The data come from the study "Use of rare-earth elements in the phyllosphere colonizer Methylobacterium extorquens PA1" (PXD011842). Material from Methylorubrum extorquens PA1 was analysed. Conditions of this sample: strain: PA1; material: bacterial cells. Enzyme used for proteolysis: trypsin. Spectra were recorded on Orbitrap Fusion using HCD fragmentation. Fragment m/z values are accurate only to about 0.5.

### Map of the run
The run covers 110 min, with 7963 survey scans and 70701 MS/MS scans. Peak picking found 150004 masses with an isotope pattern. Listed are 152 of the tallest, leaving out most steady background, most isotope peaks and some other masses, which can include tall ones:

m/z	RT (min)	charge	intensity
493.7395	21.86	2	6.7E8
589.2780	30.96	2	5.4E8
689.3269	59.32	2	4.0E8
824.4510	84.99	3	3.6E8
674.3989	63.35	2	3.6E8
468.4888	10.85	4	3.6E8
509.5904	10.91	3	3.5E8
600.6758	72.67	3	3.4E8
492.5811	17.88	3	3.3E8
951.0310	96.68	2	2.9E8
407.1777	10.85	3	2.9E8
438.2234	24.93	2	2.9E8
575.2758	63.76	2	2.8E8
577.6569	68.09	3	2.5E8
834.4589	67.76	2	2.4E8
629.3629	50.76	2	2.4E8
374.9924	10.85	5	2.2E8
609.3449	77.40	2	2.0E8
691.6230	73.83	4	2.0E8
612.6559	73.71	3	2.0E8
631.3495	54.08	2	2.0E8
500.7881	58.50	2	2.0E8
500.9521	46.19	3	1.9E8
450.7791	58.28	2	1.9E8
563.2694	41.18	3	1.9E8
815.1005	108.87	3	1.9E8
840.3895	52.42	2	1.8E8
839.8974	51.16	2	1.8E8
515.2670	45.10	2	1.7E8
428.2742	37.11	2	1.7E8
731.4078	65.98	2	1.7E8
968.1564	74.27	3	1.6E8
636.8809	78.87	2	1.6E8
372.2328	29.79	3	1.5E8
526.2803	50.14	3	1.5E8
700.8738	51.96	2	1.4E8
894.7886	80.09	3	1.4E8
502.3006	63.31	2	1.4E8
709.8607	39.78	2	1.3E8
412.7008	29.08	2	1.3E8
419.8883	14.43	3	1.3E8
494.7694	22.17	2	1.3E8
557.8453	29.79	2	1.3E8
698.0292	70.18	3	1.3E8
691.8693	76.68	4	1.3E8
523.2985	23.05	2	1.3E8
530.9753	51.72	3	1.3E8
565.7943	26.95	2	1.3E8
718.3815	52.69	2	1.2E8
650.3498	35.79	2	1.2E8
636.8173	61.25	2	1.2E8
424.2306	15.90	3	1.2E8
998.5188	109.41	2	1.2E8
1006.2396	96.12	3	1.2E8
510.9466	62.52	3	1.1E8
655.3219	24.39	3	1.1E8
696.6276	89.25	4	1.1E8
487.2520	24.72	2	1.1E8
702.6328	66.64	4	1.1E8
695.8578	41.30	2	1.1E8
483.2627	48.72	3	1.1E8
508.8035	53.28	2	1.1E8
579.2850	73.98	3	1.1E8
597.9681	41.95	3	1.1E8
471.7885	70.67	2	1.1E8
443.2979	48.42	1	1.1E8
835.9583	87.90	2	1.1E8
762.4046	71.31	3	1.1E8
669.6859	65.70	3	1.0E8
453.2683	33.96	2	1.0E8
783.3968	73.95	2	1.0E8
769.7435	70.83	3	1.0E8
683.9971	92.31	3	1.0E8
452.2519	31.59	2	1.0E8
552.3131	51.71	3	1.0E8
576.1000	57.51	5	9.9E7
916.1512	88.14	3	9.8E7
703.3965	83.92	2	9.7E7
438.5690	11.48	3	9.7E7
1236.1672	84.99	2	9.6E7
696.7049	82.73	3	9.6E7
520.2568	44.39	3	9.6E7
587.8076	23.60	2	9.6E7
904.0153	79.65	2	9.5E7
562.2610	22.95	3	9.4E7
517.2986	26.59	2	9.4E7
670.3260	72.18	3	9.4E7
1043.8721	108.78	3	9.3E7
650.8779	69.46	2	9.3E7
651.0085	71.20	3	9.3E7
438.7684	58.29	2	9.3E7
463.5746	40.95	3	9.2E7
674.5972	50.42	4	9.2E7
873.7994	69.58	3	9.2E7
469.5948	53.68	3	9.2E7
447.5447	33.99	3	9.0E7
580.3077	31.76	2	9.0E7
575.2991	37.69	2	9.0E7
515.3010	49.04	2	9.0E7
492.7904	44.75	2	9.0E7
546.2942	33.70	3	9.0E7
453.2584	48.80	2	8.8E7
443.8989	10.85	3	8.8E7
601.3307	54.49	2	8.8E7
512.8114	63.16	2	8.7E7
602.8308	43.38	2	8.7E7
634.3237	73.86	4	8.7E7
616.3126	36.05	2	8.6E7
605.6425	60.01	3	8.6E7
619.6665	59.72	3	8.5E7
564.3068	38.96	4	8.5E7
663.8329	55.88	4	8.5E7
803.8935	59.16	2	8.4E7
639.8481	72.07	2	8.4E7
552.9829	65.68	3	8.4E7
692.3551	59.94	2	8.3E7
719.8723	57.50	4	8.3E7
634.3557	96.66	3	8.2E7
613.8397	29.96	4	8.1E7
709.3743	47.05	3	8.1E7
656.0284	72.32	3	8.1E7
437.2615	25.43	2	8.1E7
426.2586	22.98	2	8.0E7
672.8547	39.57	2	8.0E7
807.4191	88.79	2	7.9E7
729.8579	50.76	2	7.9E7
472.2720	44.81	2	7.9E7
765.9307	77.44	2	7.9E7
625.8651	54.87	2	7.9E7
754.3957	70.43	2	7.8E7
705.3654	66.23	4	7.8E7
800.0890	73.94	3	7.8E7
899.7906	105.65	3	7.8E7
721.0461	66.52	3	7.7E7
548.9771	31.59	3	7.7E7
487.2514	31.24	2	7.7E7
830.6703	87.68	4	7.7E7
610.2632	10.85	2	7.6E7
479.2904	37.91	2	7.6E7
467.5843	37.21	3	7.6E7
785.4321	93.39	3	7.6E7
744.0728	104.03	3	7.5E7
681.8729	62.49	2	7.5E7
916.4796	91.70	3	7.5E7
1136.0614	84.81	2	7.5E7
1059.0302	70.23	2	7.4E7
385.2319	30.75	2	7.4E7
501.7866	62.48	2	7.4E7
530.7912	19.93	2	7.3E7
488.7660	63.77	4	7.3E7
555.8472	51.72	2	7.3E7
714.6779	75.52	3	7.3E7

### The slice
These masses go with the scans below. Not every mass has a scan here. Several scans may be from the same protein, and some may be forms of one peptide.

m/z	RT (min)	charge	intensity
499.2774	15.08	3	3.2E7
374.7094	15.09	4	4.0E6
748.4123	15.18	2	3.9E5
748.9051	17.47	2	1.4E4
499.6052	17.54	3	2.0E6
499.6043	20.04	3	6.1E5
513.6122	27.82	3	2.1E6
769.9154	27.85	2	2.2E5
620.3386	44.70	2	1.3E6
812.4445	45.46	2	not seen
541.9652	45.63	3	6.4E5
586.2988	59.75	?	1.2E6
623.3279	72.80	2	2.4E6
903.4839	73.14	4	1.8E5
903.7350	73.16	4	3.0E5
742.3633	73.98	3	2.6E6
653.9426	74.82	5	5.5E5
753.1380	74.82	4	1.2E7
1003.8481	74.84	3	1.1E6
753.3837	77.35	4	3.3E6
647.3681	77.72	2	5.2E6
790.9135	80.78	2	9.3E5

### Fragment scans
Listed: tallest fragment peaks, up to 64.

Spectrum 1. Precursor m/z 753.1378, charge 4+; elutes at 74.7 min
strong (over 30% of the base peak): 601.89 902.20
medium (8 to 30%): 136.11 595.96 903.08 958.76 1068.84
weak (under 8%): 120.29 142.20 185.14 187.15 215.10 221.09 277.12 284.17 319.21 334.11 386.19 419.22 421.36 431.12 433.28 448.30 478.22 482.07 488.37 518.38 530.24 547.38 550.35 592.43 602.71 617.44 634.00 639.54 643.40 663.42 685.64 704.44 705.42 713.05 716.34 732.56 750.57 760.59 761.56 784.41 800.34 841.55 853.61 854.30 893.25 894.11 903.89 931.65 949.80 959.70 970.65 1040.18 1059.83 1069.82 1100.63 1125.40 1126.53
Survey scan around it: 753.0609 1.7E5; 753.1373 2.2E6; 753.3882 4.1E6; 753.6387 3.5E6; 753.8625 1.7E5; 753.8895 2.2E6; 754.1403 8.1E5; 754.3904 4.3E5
Assignment: LTNGFEVIGYIPGEGHNLQEHSVVMIR [very strong]
Source protein: Small ribosomal subunit protein uS12 (rpsL, A9W4P6, Methylorubrum extorquens)
Peaks accounted for: 136.11 [imm(Y)] | 187.15 [a2] | 215.10 [b2] | 419.22 [y3] | 421.36 [y7 2+] | 518.38 [y4] | 595.96 [y16-H2O 3+ or y16-NH3 3+] | 601.89 [y16 3+] | 617.44 [y5] | 639.54 [y17 3+] | 704.44 [y6] | 705.42 [y6 M+1] | 750.57 [y20 3+] | 760.59 [y13 2+] | 853.61 [y15 2+] | 902.20 [y16 2+] | 931.65 [b9] | 958.76 [y17 2+] | 1040.18 [y18 2+] | 1068.84 [y19 2+] | 1125.40 [y20 2+]

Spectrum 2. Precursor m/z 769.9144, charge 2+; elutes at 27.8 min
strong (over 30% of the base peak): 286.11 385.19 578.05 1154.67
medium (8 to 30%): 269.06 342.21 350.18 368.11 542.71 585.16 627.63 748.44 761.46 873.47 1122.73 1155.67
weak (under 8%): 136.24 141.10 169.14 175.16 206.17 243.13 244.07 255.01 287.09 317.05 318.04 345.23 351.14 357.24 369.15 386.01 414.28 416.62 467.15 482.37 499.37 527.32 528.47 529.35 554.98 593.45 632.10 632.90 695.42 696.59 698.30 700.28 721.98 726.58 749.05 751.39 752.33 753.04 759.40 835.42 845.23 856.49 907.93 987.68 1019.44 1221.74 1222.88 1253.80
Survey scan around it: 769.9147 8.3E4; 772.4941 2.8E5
Assignment: [+43.0058]-NKVPALNAC[+57.0215]PQKR [moderate]; or NK[+43.0058]VPALNAC[+57.0215]PQKR [very weak]
The fragments leave the site open.
Source protein: Small ribosomal subunit protein uS12 (rpsL, A9W4P6, Methylorubrum extorquens)
Peaks accounted for, assuming the first: 175.16 [y1] | 269.06 [b2-NH3] | 286.11 [b2] | 357.24 [a3] | 368.11 [b3-NH3] | 385.19 [b3] | 386.01 [b3 M+1] | 414.28 [y3-NH3] | 482.37 [b4] | 528.47 [y4] | 578.05 [y10 2+] | 627.63 [y11 2+] | 759.40 [y6] | 856.49 [y7-NH3] | 873.47 [y7] | 1154.67 [y10] | 1155.67 [y10 M+1] | 1253.80 [y11]

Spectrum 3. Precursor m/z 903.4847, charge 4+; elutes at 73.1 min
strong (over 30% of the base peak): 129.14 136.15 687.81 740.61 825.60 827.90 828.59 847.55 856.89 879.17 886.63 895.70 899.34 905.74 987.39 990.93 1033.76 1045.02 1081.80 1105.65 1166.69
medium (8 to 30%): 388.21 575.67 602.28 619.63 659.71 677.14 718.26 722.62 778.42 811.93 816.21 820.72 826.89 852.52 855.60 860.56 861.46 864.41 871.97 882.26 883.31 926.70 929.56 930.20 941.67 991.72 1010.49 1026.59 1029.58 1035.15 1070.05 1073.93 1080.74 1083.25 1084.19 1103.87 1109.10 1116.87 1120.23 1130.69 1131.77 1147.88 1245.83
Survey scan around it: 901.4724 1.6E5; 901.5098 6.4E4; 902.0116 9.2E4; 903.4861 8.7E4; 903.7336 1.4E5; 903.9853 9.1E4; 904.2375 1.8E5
Assignment: VAQSQKPLEVSIDKDGNPFIAKDGFTPETILPR [strong]
Source protein: Protein TolR (tolR, A0AAX3WMH1, Methylorubrum extorquens)
Peaks accounted for: 687.81 [y12 2+] | 825.60 [y7] | 827.90 [b23 3+] | 852.52 [b8] | 899.34 [prec-H2O 4+] | 905.74 [b17 2+] | 926.70 [y8] | 987.39 [y18 2+] | 990.93 [y27 3+] | 1045.02 [y19 2+] | 1073.93 [y9] | 1080.74 [b10] | 1130.69 [y10] | 1131.77 [y10 M+1] | 1147.88 [y31 3+] | 1245.83 [y11]

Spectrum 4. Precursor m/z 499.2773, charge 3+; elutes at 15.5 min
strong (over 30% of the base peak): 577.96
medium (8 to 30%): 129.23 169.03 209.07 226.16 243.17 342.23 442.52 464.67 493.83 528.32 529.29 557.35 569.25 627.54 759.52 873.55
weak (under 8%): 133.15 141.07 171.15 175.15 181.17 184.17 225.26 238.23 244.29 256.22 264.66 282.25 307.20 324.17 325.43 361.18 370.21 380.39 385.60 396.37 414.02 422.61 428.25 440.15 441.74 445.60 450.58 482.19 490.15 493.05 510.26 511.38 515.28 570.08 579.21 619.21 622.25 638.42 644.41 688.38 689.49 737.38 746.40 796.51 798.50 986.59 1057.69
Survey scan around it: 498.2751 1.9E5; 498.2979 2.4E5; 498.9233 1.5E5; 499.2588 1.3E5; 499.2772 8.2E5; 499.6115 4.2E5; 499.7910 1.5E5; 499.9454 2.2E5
Assignment: NKVPALNAC[+57.0215]PQKR [very strong]
Source protein: Small ribosomal subunit protein uS12 (rpsL, A9W4P6, Methylorubrum extorquens)
Peaks accounted for: 175.15 [y1] | 226.16 [b2-NH3] | 243.17 [b2] | 264.66 [y4 2+] | 342.23 [b3] | 380.39 [y6 2+] | 493.83 [y8 2+] | 528.32 [y4] | 577.96 [y10 2+] | 627.54 [y11 2+] | 688.38 [y5] | 689.49 [y5 M+1] | 737.38 [b7] | 759.52 [y6] | 873.55 [y7] | 986.59 [y8] | 1057.69 [y9]

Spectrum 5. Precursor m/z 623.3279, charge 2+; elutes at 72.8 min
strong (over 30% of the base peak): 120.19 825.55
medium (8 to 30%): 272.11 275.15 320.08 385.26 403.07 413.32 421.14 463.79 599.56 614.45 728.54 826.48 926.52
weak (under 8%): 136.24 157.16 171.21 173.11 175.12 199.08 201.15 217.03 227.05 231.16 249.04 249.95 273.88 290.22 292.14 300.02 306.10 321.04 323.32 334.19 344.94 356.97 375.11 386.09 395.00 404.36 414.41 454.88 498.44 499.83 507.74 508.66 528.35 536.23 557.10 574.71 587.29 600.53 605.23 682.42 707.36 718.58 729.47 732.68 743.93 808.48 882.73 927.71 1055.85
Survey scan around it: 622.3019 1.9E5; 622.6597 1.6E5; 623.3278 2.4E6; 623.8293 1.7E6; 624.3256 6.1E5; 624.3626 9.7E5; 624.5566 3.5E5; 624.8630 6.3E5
Assignment: DGFTPETILPR [very strong]
Source protein: Protein TolR (tolR, A0AAX3WMH1, Methylorubrum extorquens)
Peaks accounted for: 120.19 [imm(F)] | 157.16 [y1-H2O] | 173.11 [b2] | 175.12 [y1] | 272.11 [y2] | 292.14 [a3] | 320.08 [b3] | 385.26 [y3] | 386.09 [y3 M+1] | 403.07 [b4-H2O] | 413.32 [y7 2+] | 421.14 [b4] | 463.79 [y8 2+] | 498.44 [y4] | 599.56 [y5] | 600.53 [y5 M+1] | 614.45 [prec-H2O 2+] | 728.54 [y6] | 729.47 [y6 M+1] | 808.48 [y7-NH3] | 825.55 [y7] | 826.48 [y7 M+1] | 926.52 [y8] | 927.71 [y8 M+1]

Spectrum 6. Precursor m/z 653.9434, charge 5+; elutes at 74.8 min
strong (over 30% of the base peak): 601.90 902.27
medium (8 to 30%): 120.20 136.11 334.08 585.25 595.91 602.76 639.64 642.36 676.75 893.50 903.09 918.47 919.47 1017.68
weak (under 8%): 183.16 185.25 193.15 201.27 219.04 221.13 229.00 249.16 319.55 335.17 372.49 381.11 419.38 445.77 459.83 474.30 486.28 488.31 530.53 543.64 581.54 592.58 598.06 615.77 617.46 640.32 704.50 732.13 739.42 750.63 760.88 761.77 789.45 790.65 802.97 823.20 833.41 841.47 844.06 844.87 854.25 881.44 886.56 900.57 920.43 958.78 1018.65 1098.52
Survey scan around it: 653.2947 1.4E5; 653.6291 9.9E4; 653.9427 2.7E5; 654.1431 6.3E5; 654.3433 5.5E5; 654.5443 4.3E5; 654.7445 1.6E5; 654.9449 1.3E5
Against scan 1, this peptide measures about 256.16 Da heavier. Shared peaks include scan 1's y3, y5, y6, y16 2+, y16 3+, y17 2+ and y17 3+.
Assignment: VRLTN[+0.9840]GFEVIGYIPGEGHNLQEHSVVMIR [strong]
Source protein: Small ribosomal subunit protein uS12 (rpsL, A9W4P6, Methylorubrum extorquens)
Peaks accounted for: 120.20 [imm(F)] | 136.11 [imm(Y)] | 419.38 [y3] | 585.25 [b5] | 595.91 [y16-H2O 3+] | 601.90 [y16 3+] | 617.46 [y5] | 639.64 [y17 3+] | 642.36 [b6] | 704.50 [y6] | 789.45 [b7] | 790.65 [b7 M+1] | 841.47 [y7] | 900.57 [b8-H2O] | 902.27 [y16 2+] | 918.47 [b8] | 958.78 [y17 2+] | 1017.68 [b9] | 1018.65 [b9 M+1] | 1098.52 [y9]

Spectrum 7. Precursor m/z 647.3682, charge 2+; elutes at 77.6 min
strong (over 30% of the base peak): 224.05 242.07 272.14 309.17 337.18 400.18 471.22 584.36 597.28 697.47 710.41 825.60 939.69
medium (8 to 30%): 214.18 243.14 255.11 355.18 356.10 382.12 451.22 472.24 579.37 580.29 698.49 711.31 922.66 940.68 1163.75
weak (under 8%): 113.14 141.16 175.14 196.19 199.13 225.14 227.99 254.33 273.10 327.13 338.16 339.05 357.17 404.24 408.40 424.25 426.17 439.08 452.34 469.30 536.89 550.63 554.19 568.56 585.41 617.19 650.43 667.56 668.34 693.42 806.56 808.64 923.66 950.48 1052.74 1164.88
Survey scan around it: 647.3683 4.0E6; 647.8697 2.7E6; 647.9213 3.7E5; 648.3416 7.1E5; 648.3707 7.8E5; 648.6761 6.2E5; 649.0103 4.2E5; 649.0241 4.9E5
Assignment: [+43.0058]-PTINQLIAQPR [moderate]
Source protein: Small ribosomal subunit protein uS12 (rpsL, A9W4P6, Methylorubrum extorquens), if the peptide is right
Peaks accounted for: 113.14 [a1] | 141.16 [b1] | 175.14 [y1] | 214.18 [a2] | 224.05 [b2-H2O] | 242.07 [b2] | 255.11 [y2-NH3] | 272.14 [y2] | 327.13 [a3] | 337.18 [b3-H2O] | 355.18 [b3] | 382.12 [y3-H2O] | 400.18 [y3] | 451.22 [b4-H2O] | 469.30 [b4] | 471.22 [y4] | 472.24 [y4 M+1] | 579.37 [b5-H2O] | 580.29 [b5-NH3] | 584.36 [y5] | 585.41 [y5 M+1] | 597.28 [b5] | 693.42 [b6-NH3] | 697.47 [y6] | 698.49 [y6 M+1] | 710.41 [b6] | 711.31 [b6 M+1] | 806.56 [b7-NH3] | 825.60 [y7] | 939.69 [y8] | 940.68 [y8 M+1] | 1052.74 [y9]

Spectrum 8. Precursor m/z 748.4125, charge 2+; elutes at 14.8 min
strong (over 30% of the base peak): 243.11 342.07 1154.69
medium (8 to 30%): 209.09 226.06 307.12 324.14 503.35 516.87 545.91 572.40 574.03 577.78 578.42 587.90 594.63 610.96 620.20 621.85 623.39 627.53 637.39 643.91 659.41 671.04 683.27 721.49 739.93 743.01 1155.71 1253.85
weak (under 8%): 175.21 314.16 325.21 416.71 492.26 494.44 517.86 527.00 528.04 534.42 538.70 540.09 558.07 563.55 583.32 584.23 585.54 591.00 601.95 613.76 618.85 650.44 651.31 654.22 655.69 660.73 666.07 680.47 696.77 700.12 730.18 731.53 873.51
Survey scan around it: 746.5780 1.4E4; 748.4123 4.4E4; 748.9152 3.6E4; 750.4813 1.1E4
Same neutral mass as scan 4, in a different charge state. Recurring here: scan 4's b2, b3, y1, y7, y10 2+ and y11 2+.
Assignment: NKVPALNAC[+57.0215]PQKR [strong]
Source protein: Small ribosomal subunit protein uS12 (rpsL, A9W4P6, Methylorubrum extorquens)
Peaks accounted for: 175.21 [y1] | 226.06 [b2-NH3] | 243.11 [b2] | 314.16 [a3] | 324.14 [b3-H2O] | 342.07 [b3] | 492.26 [b5-H2O] | 577.78 [y10 2+] | 623.39 [b6] | 627.53 [y11 2+] | 873.51 [y7] | 1154.69 [y10] | 1155.71 [y10 M+1] | 1253.85 [y11]

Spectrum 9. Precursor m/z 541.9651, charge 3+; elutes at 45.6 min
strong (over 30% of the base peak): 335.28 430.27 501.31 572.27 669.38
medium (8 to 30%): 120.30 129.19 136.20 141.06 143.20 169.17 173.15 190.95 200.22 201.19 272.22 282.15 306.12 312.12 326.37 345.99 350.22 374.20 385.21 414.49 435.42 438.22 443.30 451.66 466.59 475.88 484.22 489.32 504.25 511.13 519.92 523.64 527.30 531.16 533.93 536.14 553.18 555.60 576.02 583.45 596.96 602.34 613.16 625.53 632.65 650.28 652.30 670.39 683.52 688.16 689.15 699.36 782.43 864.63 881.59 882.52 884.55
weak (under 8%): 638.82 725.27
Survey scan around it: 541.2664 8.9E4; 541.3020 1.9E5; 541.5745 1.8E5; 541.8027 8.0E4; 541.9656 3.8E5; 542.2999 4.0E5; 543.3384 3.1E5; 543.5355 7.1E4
Assignment: VSLIAQSAGGAPAAGTPR [strong]
Source protein: Protein TolR (tolR, A0AAX3WMH1, Methylorubrum extorquens)
Peaks accounted for: 169.17 [b2-H2O] | 272.22 [y2] | 335.28 [y7 2+] | 414.49 [b9 2+] | 430.27 [y4] | 501.31 [y5] | 536.14 [prec-H2O 3+] | 572.27 [y6] | 669.38 [y7] | 670.39 [y7 M+1] | 699.36 [b7] | 725.27 [b17 2+] | 884.55 [b10]

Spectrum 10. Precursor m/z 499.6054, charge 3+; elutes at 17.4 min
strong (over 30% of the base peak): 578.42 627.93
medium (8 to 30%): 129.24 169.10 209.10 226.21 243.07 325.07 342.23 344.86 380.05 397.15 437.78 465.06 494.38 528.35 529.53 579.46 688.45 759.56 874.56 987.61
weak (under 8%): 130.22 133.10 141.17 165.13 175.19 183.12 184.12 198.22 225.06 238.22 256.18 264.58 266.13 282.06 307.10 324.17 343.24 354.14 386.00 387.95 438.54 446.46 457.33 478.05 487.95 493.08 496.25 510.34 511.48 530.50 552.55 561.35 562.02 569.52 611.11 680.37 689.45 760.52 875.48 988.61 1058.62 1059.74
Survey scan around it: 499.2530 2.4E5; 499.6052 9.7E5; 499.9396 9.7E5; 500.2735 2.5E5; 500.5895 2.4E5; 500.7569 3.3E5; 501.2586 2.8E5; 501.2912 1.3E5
Relative to scan 8, the neutral mass is about 0.98 Da heavier. Shared peaks include that scan's b2, b3, y1 and y11 2+.
Assignment: NKVPALN[+0.9840]AC[+57.0215]PQKR [very strong]
Source protein: Small ribosomal subunit protein uS12 (rpsL, A9W4P6, Methylorubrum extorquens)
Peaks accounted for: 175.19 [y1] | 226.21 [b2-NH3] | 243.07 [b2] | 342.23 [b3] | 344.86 [y5 2+] | 380.05 [y6 2+] | 437.78 [y7 2+] | 494.38 [y8 2+] | 510.34 [b5] | 528.35 [y4] | 529.53 [y4 M+1] | 578.42 [y10 2+] | 627.93 [y11 2+] | 688.45 [y5] | 689.45 [y5 M+1] | 759.56 [y6] | 760.52 [y6 M+1] | 874.56 [y7] | 875.48 [y7 M+1] | 987.61 [y8] | 988.61 [y8 M+1] | 1058.62 [y9] | 1059.74 [y9 M+1]

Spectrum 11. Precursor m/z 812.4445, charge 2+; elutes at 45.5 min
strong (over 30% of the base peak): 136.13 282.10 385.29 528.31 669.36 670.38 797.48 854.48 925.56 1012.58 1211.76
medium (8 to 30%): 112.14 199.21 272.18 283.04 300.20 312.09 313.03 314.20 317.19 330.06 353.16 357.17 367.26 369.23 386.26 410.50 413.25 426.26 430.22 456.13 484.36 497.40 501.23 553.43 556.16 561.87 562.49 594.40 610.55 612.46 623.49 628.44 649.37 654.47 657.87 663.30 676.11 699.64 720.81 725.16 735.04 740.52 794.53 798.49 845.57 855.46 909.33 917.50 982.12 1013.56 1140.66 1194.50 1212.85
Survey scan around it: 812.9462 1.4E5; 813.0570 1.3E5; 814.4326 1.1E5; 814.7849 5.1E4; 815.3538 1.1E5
The same neutral mass as scan 9, at another charge and at about the same time. Recurring here: that scan's y2, y4, y5 and y7.
Assignment: VSLIAQSAGGAPAAGTPR [very strong]
Source protein: Protein TolR (tolR, A0AAX3WMH1, Methylorubrum extorquens)
Peaks accounted for: 272.18 [y2] | 300.20 [b3] | 385.29 [a4] | 413.25 [b4 or y4-NH3] | 430.22 [y4] | 484.36 [b5] | 501.23 [y5] | 594.40 [b6-H2O] | 612.46 [b6] | 669.36 [y7] | 670.38 [y7 M+1] | 740.52 [y8] | 797.48 [y9] | 798.49 [y9 M+1] | 854.48 [y10] | 855.46 [y10 M+1] | 925.56 [y11] | 1012.58 [y12] | 1013.56 [y12 M+1] | 1140.66 [y13] | 1211.76 [y14] | 1212.85 [y14 M+1]

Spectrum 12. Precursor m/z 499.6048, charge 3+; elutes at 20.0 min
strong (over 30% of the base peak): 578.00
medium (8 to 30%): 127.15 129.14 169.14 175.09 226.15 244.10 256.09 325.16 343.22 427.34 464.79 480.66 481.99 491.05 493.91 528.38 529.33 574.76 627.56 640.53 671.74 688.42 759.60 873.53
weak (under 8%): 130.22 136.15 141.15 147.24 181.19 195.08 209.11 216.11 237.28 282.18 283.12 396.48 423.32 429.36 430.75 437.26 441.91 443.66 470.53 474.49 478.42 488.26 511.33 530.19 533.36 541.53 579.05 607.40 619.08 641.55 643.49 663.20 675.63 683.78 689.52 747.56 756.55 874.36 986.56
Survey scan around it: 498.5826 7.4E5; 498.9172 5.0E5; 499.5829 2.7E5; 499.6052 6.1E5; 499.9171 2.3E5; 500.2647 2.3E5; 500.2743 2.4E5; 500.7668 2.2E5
Same precursor as scan 10, but 3 min later. A modification may sit on another residue here, which would move the fragments between the two sites. Recurring here: scan 10's y1, y4, y5, y10 2+ and y11 2+.
Assignment: N[+0.9840]KVPALNAC[+57.0215]PQKR [very strong]
Source protein: Small ribosomal subunit protein uS12 (rpsL, A9W4P6, Methylorubrum extorquens)
Peaks accounted for: 175.09 [y1] | 226.15 [b2-H2O] | 244.10 [b2] | 325.16 [b3-H2O] | 343.22 [b3] | 423.32 [b4-NH3] | 437.26 [y7 2+] | 528.38 [y4] | 578.00 [y10 2+] | 607.40 [b6-NH3] | 627.56 [y11 2+] | 688.42 [y5] | 689.52 [y5 M+1] | 873.53 [y7] | 874.36 [y7 M+1] | 986.56 [y8]

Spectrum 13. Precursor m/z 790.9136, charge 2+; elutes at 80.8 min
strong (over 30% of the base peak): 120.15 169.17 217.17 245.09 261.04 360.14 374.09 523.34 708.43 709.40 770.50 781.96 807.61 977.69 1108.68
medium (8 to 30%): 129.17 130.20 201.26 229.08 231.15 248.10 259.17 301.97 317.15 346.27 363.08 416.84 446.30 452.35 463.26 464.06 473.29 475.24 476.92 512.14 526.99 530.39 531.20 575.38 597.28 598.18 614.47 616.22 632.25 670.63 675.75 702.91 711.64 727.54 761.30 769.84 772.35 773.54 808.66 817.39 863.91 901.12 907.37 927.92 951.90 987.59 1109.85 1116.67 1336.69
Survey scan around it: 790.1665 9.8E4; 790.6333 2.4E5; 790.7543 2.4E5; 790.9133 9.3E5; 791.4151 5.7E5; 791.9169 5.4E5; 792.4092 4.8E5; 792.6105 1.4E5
Assignment: IMEVMGLVGQAGFTK [very strong]
Source protein: Protein TolR (tolR, A0AAX3WMH1, Methylorubrum extorquens)
Peaks accounted for: 120.15 [imm(F)] | 129.17 [y1-H2O] | 217.17 [a2] | 231.15 [y2-NH3] | 245.09 [b2] | 248.10 [y2] | 346.27 [a3] | 374.09 [b3] | 452.35 [y4] | 473.29 [b4] | 523.34 [y5] | 708.43 [y7] | 709.40 [y7 M+1] | 781.96 [prec-H2O 2+] | 807.61 [y8] | 808.66 [y8 M+1] | 977.69 [y10] | 1108.68 [y11] | 1109.85 [y11 M+1] | 1336.69 [y13]

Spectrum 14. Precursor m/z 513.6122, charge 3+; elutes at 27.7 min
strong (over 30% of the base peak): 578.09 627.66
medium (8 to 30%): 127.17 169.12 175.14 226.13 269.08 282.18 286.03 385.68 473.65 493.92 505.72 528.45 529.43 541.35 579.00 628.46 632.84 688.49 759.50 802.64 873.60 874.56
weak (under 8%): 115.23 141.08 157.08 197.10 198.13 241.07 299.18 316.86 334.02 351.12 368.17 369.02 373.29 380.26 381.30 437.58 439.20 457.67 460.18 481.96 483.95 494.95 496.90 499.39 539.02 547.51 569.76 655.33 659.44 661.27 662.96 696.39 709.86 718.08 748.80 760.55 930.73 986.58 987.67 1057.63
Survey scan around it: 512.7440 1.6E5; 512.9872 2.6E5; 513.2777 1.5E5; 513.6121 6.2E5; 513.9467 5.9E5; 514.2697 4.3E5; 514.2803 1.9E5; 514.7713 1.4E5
Against scan 8, this peptide measures about 43.00 Da heavier. Shared peaks include scan 8's y1, y7, y10 2+ and y11 2+.
Assignment: [+43.0058]-NKVPALNAC[+57.0215]PQKR [moderate]; or NK[+43.0058]VPALNAC[+57.0215]PQKR [very weak]
The fragments leave the site open.
Source protein: Small ribosomal subunit protein uS12 (rpsL, A9W4P6, Methylorubrum extorquens)
Peaks accounted for, assuming the first: 175.14 [y1] | 334.02 [b6 2+] | 437.58 [y7 2+] | 493.92 [y8 2+] | 528.45 [y4] | 578.09 [y10 2+] | 627.66 [y11 2+] | 688.49 [y5] | 759.50 [y6] | 760.55 [y6 M+1] | 873.60 [y7] | 874.56 [y7 M+1] | 986.58 [y8] | 1057.63 [y9]

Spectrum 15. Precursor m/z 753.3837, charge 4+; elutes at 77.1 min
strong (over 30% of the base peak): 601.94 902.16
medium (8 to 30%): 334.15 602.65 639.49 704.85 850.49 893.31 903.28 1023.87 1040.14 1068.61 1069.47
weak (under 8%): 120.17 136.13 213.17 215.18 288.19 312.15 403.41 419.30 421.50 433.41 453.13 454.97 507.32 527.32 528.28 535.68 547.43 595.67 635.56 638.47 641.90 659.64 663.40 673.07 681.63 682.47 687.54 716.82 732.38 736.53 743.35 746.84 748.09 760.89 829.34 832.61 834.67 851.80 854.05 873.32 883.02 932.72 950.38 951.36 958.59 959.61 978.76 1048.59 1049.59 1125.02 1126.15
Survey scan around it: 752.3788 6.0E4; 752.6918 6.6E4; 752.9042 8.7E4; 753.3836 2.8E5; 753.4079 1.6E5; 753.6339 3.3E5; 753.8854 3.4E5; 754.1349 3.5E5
Compared with scan 1, the neutral mass is about 0.98 Da heavier. Shared peaks include scan 1's b2, y3, y6, y16 2+, y16 3+, y17 3+, y18 2+ and y19 2+.
Assignment: LTN[+0.9840]GFEVIGYIPGEGHNLQEHSVVMIR [strong]
Source protein: Small ribosomal subunit protein uS12 (rpsL, A9W4P6, Methylorubrum extorquens)
Peaks accounted for: 120.17 [imm(F)] | 136.13 [imm(Y)] | 215.18 [b2] | 419.30 [y3] | 601.94 [y16 3+] | 639.49 [y17 3+] | 663.40 [b6] | 704.85 [y6] | 893.31 [y16-H2O 2+] | 902.16 [y16 2+] | 932.72 [b9] | 1040.14 [y18 2+] | 1068.61 [y19 2+]

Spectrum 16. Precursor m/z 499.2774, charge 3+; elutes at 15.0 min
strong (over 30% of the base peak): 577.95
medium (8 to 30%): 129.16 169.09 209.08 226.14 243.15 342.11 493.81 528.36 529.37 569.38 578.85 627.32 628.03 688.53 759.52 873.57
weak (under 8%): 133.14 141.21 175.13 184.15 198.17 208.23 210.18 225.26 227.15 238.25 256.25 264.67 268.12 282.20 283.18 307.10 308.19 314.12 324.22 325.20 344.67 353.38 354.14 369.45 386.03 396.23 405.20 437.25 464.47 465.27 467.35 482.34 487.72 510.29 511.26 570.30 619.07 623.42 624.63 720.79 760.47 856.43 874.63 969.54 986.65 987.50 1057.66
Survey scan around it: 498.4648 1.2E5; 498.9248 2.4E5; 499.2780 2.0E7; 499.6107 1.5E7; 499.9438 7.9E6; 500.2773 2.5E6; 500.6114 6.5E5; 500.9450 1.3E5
Same neutral mass as scan 8, at another charge and at about the same time. Recurring here: that scan's b2, b3, b6, y1, y7, y10 2+ and y11 2+.
Assignment: NKVPALNAC[+57.0215]PQKR [very strong]
Source protein: Small ribosomal subunit protein uS12 (rpsL, A9W4P6, Methylorubrum extorquens)
Peaks accounted for: 175.13 [y1] | 225.26 [b2-H2O] | 226.14 [b2-NH3] | 243.15 [b2] | 342.11 [b3] | 369.45 [b7 2+] | 528.36 [y4] | 577.95 [y10 2+] | 623.42 [b6] | 627.32 [y11 2+] | 688.53 [y5] | 759.52 [y6] | 760.47 [y6 M+1] | 873.57 [y7] | 874.63 [y7 M+1] | 986.65 [y8] | 987.50 [y8 M+1] | 1057.66 [y9]

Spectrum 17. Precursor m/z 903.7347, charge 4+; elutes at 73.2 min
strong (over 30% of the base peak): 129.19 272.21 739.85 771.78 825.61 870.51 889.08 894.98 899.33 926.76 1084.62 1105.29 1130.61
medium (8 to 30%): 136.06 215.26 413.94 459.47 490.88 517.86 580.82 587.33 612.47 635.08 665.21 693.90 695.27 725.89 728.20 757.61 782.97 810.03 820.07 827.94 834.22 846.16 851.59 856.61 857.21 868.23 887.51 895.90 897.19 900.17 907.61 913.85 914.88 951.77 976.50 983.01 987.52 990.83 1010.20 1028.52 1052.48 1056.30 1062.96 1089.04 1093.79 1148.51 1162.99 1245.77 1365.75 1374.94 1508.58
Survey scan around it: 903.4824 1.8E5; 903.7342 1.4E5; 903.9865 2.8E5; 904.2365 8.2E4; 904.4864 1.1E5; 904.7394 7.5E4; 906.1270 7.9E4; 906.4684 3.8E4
Assignment: VAQSQKPLEVSIDKDGNPFIAKDGFTPETILPR as its M+1 isotope [moderate]; or VAQSQKPLEVSIDKDGN[+0.9840]PFIAKDGFTPETILPR [very weak]
The extra dalton could be deamidation or an isotope peak.
Source protein: Protein TolR (tolR, A0AAX3WMH1, Methylorubrum extorquens), if the peptide is right
Peaks accounted for, assuming the first: 272.21 [y2] | 739.85 [y20 3+] | 820.07 [b15 2+] | 825.61 [y7] | 899.33 [prec-H2O 4+] | 926.76 [y8] | 987.52 [y18 2+] | 990.83 [y27 3+] | 1105.29 [y30 3+] | 1130.61 [y10] | 1245.77 [y11]

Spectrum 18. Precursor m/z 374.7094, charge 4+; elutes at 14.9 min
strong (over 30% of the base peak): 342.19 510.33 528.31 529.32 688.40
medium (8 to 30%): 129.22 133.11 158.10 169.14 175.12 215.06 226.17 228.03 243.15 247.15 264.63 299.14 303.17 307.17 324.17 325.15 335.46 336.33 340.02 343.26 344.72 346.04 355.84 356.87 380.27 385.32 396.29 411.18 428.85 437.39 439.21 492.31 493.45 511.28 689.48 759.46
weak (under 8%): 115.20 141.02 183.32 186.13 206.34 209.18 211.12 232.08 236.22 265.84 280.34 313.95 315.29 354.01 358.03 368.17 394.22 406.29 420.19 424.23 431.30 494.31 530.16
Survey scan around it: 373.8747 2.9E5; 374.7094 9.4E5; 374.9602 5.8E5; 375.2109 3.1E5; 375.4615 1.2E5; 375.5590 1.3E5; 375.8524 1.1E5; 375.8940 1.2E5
Same neutral mass as scan 4, in a different charge state. Recurring here: that scan's b2, b3, y1, y4, y4 2+, y5, y6 and y6 2+.
Assignment: NKVPALNAC[+57.0215]PQKR [very strong]
Source protein: Small ribosomal subunit protein uS12 (rpsL, A9W4P6, Methylorubrum extorquens)
Peaks accounted for: 158.10 [y1-NH3] | 175.12 [y1] | 215.06 [a2] | 243.15 [b2] | 264.63 [y4 2+] | 303.17 [y2] | 324.17 [b3-H2O] | 342.19 [b3] | 344.72 [y5 2+] | 380.27 [y6 2+] | 431.30 [y3] | 437.39 [y7 2+] | 439.21 [b4] | 492.31 [b5-H2O] | 510.33 [b5] | 528.31 [y4] | 688.40 [y5] | 689.48 [y5 M+1] | 759.46 [y6]

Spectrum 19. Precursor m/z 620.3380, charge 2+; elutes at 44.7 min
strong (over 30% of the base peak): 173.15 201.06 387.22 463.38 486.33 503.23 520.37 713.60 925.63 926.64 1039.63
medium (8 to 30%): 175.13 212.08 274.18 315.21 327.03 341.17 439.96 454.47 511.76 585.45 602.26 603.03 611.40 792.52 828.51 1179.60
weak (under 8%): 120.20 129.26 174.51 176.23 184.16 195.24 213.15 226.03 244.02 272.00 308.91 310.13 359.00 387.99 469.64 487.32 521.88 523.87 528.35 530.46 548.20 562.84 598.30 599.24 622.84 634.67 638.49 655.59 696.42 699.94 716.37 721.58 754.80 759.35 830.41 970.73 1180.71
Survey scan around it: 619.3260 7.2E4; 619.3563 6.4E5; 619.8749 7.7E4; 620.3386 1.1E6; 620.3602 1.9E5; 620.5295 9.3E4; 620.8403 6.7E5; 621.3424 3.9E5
Assignment: AENPDQVVLVR [very strong]
Source protein: Protein TolR (tolR, A0AAX3WMH1, Methylorubrum extorquens)
Peaks accounted for: 173.15 [a2] | 175.13 [y1] | 201.06 [b2] | 274.18 [y2] | 315.21 [b3] | 387.22 [y3] | 454.47 [y8-H2O 2+] | 463.38 [y8 2+] | 486.33 [y4] | 487.32 [y4 M+1] | 511.76 [y9-H2O 2+ or y9-NH3 2+] | 520.37 [y9 2+] | 585.45 [y5] | 611.40 [prec-H2O 2+] | 696.42 [y6-NH3] | 713.60 [y6] | 828.51 [y7] | 925.63 [y8] | 926.64 [y8 M+1] | 1039.63 [y9]

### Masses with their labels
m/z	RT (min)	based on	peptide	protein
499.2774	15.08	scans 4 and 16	NKVPALNAC[+57.0215]PQKR	rpsL
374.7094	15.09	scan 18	NKVPALNAC[+57.0215]PQKR	rpsL
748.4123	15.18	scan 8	NKVPALNAC[+57.0215]PQKR	rpsL
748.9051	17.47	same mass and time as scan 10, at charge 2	NKVPALN[+0.9840]AC[+57.0215]PQKR	rpsL
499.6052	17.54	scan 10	NKVPALN[+0.9840]AC[+57.0215]PQKR	rpsL
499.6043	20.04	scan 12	N[+0.9840]KVPALNAC[+57.0215]PQKR	rpsL
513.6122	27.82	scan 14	[+43.0058]-NKVPALNAC[+57.0215]PQKR (site uncertain)	rpsL
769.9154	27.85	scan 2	[+43.0058]-NKVPALNAC[+57.0215]PQKR (site uncertain)	rpsL
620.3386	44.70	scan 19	AENPDQVVLVR	tolR
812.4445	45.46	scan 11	VSLIAQSAGGAPAAGTPR	tolR
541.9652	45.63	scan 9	VSLIAQSAGGAPAAGTPR	tolR
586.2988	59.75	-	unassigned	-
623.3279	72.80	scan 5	DGFTPETILPR	tolR
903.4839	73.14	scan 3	VAQSQKPLEVSIDKDGNPFIAKDGFTPETILPR	tolR
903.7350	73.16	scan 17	VAQSQKPLEVSIDKDGNPFIAKDGFTPETILPR as its M+1 isotope (uncertain)	tolR, if the peptide is right
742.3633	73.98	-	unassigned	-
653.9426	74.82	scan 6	VRLTN[+0.9840]GFEVIGYIPGEGHNLQEHSVVMIR	rpsL
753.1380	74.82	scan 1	LTNGFEVIGYIPGEGHNLQEHSVVMIR	rpsL
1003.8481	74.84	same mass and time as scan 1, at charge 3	LTNGFEVIGYIPGEGHNLQEHSVVMIR	rpsL
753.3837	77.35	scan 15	LTN[+0.9840]GFEVIGYIPGEGHNLQEHSVVMIR	rpsL
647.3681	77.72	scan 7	[+43.0058]-PTINQLIAQPR (uncertain)	rpsL, if the peptide is right
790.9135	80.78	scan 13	IMEVMGLVGQAGFTK	tolR

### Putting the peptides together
- Scans 1, 2, 4, 6, 8, 10, 12, 14, 15, 16 and 18: 3 peptides of Small ribosomal subunit protein uS12 (rpsL, A9W4P6, Methylorubrum extorquens). These scans cover residues 19-31 and 55-83 of its 123 residues. Scan 7 may belong here too.
- Scans 3, 5, 9, 11, 13 and 19: 5 peptides of Protein TolR (tolR, A0AAX3WMH1, Methylorubrum extorquens). These scans cover residues 63-95, 101-111 and 121-153 of its 153 residues. Scan 17 may belong here too.